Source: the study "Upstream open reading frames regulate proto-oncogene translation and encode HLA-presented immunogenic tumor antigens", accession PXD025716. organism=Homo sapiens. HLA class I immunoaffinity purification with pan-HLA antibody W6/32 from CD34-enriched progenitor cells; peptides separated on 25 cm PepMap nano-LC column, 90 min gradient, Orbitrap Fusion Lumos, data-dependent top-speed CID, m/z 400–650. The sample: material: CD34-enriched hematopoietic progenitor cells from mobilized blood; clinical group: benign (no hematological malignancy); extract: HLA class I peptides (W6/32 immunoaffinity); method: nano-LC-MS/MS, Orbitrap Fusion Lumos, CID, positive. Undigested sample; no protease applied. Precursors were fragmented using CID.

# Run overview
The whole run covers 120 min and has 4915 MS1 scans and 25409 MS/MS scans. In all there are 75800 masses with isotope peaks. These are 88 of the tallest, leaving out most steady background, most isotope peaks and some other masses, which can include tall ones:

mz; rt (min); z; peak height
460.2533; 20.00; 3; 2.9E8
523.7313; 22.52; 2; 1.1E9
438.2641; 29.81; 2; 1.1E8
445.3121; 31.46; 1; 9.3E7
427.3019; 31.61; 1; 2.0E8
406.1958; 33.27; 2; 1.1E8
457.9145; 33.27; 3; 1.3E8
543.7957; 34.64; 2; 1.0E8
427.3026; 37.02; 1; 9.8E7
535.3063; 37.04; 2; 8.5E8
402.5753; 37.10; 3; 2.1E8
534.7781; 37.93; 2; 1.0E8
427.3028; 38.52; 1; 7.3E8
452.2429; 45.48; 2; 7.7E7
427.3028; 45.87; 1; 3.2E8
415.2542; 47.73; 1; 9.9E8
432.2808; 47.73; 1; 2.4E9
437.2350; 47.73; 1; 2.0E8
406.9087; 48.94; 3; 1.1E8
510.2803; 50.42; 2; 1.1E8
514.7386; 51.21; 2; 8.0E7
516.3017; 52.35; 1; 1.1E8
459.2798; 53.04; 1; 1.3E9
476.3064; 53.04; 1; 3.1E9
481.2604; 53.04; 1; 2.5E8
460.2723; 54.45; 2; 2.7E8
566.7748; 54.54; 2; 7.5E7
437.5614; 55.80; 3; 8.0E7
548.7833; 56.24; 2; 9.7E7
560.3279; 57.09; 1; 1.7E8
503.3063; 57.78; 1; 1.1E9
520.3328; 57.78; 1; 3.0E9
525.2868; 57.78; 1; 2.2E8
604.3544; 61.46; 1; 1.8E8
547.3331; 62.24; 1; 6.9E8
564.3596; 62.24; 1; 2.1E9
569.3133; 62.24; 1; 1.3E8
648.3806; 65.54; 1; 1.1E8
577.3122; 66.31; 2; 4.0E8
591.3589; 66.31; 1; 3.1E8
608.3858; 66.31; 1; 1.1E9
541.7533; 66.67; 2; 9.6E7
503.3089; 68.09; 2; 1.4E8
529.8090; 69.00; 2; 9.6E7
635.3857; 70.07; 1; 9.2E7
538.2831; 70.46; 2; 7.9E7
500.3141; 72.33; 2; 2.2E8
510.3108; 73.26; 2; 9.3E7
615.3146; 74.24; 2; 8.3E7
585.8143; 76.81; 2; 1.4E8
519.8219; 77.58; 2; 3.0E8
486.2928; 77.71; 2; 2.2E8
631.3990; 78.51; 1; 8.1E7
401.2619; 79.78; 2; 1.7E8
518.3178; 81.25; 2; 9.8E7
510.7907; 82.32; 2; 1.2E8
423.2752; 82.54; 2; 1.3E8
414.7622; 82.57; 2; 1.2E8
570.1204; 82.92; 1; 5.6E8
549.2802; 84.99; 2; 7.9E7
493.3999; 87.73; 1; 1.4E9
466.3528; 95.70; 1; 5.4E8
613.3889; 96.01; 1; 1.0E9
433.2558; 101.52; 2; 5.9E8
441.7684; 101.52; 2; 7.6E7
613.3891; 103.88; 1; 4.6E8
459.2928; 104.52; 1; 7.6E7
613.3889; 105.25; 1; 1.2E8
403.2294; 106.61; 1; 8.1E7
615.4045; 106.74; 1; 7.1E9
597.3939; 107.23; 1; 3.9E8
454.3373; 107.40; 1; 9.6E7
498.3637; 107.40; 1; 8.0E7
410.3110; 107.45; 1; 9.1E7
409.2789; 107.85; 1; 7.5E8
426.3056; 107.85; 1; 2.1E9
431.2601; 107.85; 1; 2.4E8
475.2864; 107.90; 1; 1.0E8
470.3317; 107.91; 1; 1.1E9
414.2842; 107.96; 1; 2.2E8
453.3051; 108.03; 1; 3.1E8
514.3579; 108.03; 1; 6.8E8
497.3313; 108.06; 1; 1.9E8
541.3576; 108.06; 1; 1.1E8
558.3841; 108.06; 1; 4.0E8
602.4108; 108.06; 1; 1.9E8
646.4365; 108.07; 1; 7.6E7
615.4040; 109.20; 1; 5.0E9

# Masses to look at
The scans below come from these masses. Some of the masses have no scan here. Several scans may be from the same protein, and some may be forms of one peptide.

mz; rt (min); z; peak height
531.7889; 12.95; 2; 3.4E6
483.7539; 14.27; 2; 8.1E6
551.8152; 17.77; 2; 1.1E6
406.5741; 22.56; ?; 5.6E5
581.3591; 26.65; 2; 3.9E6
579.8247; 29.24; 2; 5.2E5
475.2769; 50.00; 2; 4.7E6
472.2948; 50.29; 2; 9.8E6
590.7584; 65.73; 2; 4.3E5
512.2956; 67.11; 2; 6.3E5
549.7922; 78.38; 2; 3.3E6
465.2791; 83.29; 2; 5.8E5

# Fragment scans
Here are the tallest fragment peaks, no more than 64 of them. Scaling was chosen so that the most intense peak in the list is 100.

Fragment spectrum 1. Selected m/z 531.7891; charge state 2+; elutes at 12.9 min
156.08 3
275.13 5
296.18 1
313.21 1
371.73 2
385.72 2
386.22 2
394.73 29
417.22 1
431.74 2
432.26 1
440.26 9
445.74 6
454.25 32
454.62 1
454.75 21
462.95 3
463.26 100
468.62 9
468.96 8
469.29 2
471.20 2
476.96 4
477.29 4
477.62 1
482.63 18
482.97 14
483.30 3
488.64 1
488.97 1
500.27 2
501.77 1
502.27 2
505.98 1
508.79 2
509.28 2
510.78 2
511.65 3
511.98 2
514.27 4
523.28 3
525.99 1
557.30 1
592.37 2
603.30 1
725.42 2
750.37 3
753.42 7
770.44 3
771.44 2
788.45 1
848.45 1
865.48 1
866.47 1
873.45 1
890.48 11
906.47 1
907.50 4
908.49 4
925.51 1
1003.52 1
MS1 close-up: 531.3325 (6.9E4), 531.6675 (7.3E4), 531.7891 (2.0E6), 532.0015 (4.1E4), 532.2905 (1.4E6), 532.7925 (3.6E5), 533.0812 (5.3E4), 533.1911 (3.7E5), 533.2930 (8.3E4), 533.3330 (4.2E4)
Shortlist:
1. RRFGGPVHH (0.99)
Interpreted peaks:
  156.08 y1
  275.13 y2-H2O
  296.18 b2-NH3
  313.21 b2
  385.72 b7(2+)
  445.74 b8-NH3(2+)
  454.25 b8(2+)
  500.27 b4-NH3
  523.28 prec-NH3(2+)
  557.30 b5-NH3
  603.30 y6
  750.37 y7
  753.42 b7-NH3
  770.44 b7
  890.48 b8-NH3
  906.47 y8
  907.50 b8

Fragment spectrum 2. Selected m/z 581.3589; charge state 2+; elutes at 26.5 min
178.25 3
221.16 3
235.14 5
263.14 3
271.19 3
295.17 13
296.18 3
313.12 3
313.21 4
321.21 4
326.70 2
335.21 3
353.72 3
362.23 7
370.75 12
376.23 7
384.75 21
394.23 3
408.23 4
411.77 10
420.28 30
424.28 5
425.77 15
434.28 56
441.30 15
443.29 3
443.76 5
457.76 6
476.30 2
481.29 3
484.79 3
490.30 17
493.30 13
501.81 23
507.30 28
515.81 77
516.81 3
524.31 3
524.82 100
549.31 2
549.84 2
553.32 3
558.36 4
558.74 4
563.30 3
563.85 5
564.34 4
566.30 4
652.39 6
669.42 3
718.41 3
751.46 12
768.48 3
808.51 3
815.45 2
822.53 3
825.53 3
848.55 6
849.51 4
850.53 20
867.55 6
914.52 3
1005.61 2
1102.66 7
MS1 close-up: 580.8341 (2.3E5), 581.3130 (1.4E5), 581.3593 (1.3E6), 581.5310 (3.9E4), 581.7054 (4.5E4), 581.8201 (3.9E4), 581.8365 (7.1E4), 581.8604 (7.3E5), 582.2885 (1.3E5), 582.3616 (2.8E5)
Shortlist:
1. RRKEVVVYL (0.99)
Interpreted peaks:
  235.14 int. VY-CO
  263.14 int. VY
  295.17 y2
  296.18 b2-NH3
  313.21 b2
  326.70 b5-NH3(2+)
  335.21 b5(2+)
  376.23 b6-NH3(2+)
  384.75 b6(2+)
  394.23 y3
  424.28 b3-NH3
  425.77 b7-NH3(2+)
  434.28 b7(2+)
  441.30 b3
  493.30 y4
  507.30 b8-NH3(2+)
  515.81 b8(2+)
  553.32 b4-NH3
  652.39 b5-NH3
  669.42 b5
  751.46 b6-NH3
  768.48 b6
  849.51 y7
  850.53 b7-NH3
  867.55 b7
  1005.61 y8

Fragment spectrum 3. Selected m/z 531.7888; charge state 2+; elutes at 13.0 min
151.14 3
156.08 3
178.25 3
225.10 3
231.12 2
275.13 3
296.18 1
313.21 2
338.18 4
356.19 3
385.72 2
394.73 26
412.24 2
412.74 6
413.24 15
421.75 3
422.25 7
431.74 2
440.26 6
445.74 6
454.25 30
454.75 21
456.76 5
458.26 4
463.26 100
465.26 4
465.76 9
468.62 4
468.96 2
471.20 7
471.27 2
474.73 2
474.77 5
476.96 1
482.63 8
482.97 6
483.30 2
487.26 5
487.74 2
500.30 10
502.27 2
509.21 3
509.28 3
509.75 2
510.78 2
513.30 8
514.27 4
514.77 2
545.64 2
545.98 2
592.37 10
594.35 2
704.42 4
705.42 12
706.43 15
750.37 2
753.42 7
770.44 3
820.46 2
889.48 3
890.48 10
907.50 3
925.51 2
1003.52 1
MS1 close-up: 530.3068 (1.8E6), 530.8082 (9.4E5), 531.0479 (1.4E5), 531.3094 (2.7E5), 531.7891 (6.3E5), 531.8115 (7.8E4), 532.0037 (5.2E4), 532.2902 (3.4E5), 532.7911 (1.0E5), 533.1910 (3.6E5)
Same precursor as scan 1 and at about the same time. Recurring here: scan 1's b2, b7, b7(2+), b8, b8(2+), y1 and y7.
Shortlist:
1. RRFGGPVHH (0.85)
2. another sequence or form (0.15)
Interpreted peaks:
  156.08 y1
  275.13 y2-H2O
  296.18 b2-NH3
  313.21 b2
  385.72 b7(2+)
  445.74 b8-NH3(2+)
  454.25 b8(2+)
  750.37 y7
  753.42 b7-NH3
  770.44 b7
  889.48 b8-H2O
  890.48 b8-NH3
  907.50 b8

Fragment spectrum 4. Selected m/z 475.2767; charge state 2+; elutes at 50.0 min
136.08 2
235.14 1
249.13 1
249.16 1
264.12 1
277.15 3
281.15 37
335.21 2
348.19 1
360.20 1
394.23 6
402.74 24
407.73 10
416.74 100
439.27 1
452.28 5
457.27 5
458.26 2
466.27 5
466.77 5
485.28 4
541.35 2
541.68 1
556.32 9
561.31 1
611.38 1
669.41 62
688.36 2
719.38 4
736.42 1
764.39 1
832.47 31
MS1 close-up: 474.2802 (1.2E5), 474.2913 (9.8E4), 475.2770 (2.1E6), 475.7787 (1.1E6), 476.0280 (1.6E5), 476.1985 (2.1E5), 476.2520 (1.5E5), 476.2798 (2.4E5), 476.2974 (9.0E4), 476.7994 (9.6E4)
Shortlist:
1. GRTGLALYV (0.90)
2. RGTGALIYV (0.10)
The evidence is split between these peptides.
Interpreted peaks, taking the likeliest candidate:
  136.08 immonium Y
  249.16 int. LY-CO
  277.15 int. LY
  281.15 y2
  335.21 b7(2+)
  348.19 int. ALY
  394.23 y3
  407.73 b8-H2O(2+)
  416.74 b8(2+)
  466.27 prec-H2O(2+)
  466.77 prec-H2O(2+) 13C
  485.28 b5
  556.32 b6
  669.41 b7
  736.42 y7
  832.47 b8

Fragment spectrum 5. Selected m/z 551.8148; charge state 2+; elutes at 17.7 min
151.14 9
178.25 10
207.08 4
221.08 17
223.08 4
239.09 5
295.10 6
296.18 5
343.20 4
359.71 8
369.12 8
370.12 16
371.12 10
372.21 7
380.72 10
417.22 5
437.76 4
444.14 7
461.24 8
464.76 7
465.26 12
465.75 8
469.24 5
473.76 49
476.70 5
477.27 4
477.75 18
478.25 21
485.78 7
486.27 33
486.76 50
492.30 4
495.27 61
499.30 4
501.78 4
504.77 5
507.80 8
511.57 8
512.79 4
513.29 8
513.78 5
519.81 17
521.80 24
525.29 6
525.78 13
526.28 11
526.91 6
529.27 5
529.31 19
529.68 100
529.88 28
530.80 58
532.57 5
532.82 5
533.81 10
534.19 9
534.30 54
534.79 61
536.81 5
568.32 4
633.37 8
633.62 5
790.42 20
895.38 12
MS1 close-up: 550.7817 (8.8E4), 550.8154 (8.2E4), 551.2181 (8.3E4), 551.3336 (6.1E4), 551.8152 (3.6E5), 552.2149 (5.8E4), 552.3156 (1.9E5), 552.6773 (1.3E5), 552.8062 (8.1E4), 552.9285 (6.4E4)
Shortlist:
1. RRFGSRPNL (0.99)
Interpreted peaks:
  296.18 b2-NH3
  343.20 y3
  372.21 b6-NH3(2+)
  380.72 b6(2+)
  464.76 y8-H2O(2+)
  465.26 y8-NH3(2+)
  473.76 y8(2+)
  477.27 b8-H2O(2+)
  477.75 b8-NH3(2+)
  486.27 b8(2+)
  499.30 y4
  568.32 y5-H2O
  790.42 y7

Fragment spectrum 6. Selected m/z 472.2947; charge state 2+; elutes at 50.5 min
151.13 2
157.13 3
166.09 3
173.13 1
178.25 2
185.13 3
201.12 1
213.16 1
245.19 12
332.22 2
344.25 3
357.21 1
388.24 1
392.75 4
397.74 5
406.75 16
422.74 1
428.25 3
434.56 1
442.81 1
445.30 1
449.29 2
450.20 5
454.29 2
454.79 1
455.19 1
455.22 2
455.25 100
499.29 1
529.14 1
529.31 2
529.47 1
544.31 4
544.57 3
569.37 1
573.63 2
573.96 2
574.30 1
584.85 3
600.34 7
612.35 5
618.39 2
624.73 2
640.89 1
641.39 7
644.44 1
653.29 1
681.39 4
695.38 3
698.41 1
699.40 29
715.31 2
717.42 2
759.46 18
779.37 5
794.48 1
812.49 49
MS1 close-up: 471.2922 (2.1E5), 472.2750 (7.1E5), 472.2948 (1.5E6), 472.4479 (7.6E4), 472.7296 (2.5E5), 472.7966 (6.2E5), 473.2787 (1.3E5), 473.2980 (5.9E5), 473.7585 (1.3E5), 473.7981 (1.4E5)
Shortlist:
1. ALDKATVLL (0.99)
Interpreted peaks:
  157.13 a2
  173.13 int. TV-CO
  185.13 b2
  201.12 int. TV
  213.16 int. VL
  245.19 y2
  344.25 y3
  357.21 int. LDK
  406.75 b8(2+)
  428.25 b4
  445.30 y4
  499.29 b5
  600.34 b6
  644.44 y6
  681.39 b7-H2O
  699.40 b7
  759.46 y7
  794.48 b8-H2O
  812.49 b8

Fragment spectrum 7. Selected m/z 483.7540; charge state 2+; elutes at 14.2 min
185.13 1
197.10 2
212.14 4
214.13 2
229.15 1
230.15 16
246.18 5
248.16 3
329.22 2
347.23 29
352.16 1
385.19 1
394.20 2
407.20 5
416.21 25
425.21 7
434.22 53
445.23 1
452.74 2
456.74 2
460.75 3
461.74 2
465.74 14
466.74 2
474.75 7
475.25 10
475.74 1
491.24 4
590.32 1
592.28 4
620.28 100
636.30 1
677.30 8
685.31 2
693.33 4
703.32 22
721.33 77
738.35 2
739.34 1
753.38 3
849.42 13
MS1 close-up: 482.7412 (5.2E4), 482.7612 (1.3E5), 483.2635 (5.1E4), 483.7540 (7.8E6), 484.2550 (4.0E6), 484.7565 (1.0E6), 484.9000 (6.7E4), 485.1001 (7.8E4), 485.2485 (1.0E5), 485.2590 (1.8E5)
Shortlist:
1. GRYGGETKV (0.99)
Interpreted peaks:
  197.10 b2-NH3
  212.14 int. TK-H2O
  214.13 b2
  229.15 y2-NH3
  230.15 int. TK
  246.18 y2
  329.22 y3-H2O
  347.23 y3
  352.16 b7-H2O(2+)
  425.21 b8(2+)
  434.22 b4
  474.75 prec-H2O(2+)
  491.24 b5
  590.32 y6
  592.28 a6
  620.28 b6
  693.33 a7
  703.32 b7-H2O
  721.33 b7
  753.38 y7
  849.42 b8

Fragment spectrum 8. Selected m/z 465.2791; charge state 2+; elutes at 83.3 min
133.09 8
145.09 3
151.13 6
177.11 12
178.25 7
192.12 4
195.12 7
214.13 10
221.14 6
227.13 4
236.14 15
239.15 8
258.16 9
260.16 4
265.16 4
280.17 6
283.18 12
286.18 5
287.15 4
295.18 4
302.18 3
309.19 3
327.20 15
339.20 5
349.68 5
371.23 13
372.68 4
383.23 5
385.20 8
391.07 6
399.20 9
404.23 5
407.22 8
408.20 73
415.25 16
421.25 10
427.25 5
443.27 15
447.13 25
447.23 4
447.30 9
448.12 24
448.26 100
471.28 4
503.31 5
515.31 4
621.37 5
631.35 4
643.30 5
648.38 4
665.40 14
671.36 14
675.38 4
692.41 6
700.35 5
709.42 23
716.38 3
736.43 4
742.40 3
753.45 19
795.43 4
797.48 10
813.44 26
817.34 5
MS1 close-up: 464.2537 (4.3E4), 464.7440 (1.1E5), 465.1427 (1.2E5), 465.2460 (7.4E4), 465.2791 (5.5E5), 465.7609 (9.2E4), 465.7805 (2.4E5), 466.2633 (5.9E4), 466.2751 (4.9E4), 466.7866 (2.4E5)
Shortlist: no reliable match

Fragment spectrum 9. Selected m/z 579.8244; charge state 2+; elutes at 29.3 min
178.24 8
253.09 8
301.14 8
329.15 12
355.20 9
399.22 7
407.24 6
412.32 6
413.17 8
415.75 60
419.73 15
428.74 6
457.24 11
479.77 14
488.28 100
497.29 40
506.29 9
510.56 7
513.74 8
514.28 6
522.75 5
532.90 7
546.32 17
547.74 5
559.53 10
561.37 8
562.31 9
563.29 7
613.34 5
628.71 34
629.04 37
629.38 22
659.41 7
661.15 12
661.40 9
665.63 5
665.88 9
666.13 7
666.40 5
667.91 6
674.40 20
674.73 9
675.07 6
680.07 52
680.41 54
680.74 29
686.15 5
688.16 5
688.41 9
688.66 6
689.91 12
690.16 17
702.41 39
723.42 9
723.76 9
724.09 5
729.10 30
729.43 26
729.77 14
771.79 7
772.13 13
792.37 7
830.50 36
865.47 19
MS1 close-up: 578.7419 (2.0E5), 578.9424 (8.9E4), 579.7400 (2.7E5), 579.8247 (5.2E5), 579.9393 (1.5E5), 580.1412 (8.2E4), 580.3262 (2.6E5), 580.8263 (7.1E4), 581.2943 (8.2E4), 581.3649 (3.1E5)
Shortlist:
1. NRFKGVKYF (0.98)
Interpreted peaks:
  329.15 y2
  407.24 b7-NH3(2+)
  415.75 b7(2+)
  457.24 y3
  488.28 b8-H2O(2+)
  497.29 b8(2+)
  546.32 b4
  702.41 b6
  830.50 b7

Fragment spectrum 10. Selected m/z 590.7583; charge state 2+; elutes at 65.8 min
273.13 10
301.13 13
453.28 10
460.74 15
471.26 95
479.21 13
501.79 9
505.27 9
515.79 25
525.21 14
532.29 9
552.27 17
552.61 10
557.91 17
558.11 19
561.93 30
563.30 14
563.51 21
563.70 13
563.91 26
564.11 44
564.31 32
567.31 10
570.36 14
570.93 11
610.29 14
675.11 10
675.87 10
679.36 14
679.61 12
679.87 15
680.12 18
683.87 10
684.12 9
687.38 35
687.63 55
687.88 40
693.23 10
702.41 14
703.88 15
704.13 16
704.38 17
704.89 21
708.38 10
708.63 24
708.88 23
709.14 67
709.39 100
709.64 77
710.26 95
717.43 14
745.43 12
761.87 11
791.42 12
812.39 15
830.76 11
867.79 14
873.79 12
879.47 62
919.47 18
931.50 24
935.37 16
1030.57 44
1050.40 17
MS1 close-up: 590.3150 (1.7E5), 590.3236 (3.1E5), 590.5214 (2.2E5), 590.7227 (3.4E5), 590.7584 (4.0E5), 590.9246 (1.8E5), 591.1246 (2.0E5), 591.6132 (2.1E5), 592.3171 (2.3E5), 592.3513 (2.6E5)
Shortlist:
1. WYMDNPQNL (0.90)
Interpreted peaks:
  471.26 y4
  693.23 b5-NH3
  710.26 b5
  935.37 b7

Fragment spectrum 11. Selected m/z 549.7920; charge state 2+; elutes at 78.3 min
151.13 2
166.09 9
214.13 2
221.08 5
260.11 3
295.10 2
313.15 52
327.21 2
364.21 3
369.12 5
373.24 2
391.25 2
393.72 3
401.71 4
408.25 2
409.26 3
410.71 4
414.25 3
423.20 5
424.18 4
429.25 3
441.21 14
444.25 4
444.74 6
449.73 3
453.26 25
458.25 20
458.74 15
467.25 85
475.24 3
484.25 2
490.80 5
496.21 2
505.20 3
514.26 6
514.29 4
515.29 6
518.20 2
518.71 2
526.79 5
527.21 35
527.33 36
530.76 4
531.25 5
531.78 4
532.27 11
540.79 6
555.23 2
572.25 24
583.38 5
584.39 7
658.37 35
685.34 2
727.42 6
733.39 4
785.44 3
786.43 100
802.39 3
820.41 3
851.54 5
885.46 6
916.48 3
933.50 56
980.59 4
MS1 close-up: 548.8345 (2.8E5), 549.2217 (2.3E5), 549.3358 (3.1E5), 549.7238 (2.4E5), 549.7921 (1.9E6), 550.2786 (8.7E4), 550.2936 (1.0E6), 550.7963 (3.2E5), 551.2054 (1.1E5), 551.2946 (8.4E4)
Shortlist:
1. GRISIMQFF (0.99)
Interpreted peaks:
  166.09 y1
  214.13 b2
  260.11 int. MQ
  313.15 y2
  327.21 b3
  393.72 b7(2+)
  414.25 b4
  423.20 y3-H2O
  424.18 y3-NH3
  441.21 y3
  458.25 b8-H2O(2+)
  458.74 b8-NH3(2+)
  467.25 b8(2+)
  527.33 b5
  540.79 prec-H2O(2+)
  555.23 y4-NH3
  572.25 y4
  658.37 b6
  685.34 y5
  786.43 b7
  885.46 y7
  916.48 b8-NH3
  933.50 b8

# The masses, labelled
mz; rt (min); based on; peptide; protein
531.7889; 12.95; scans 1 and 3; RRFGGPVHH; ELAVL1
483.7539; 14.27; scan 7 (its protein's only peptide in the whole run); GRYGGETKV; SRSF7 (rests on one peptide)
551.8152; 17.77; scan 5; RRFGSRPNL; ZNF467
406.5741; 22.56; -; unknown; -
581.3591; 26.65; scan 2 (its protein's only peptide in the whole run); RRKEVVVYL; NUP98 (rests on one peptide)
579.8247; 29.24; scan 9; NRFKGVKYF; DPP8
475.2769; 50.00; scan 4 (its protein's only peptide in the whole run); GRTGLALYV; ICMT (rests on one peptide)
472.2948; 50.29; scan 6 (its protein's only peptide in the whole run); ALDKATVLL; PDCD4 (rests on one peptide)
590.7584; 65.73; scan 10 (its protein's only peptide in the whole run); WYMDNPQNL; PLEKHA2 (or a close relative) (rests on one peptide)
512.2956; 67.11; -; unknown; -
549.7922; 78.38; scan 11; GRISIMQFF; PPP2R3C
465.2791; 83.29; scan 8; unknown; -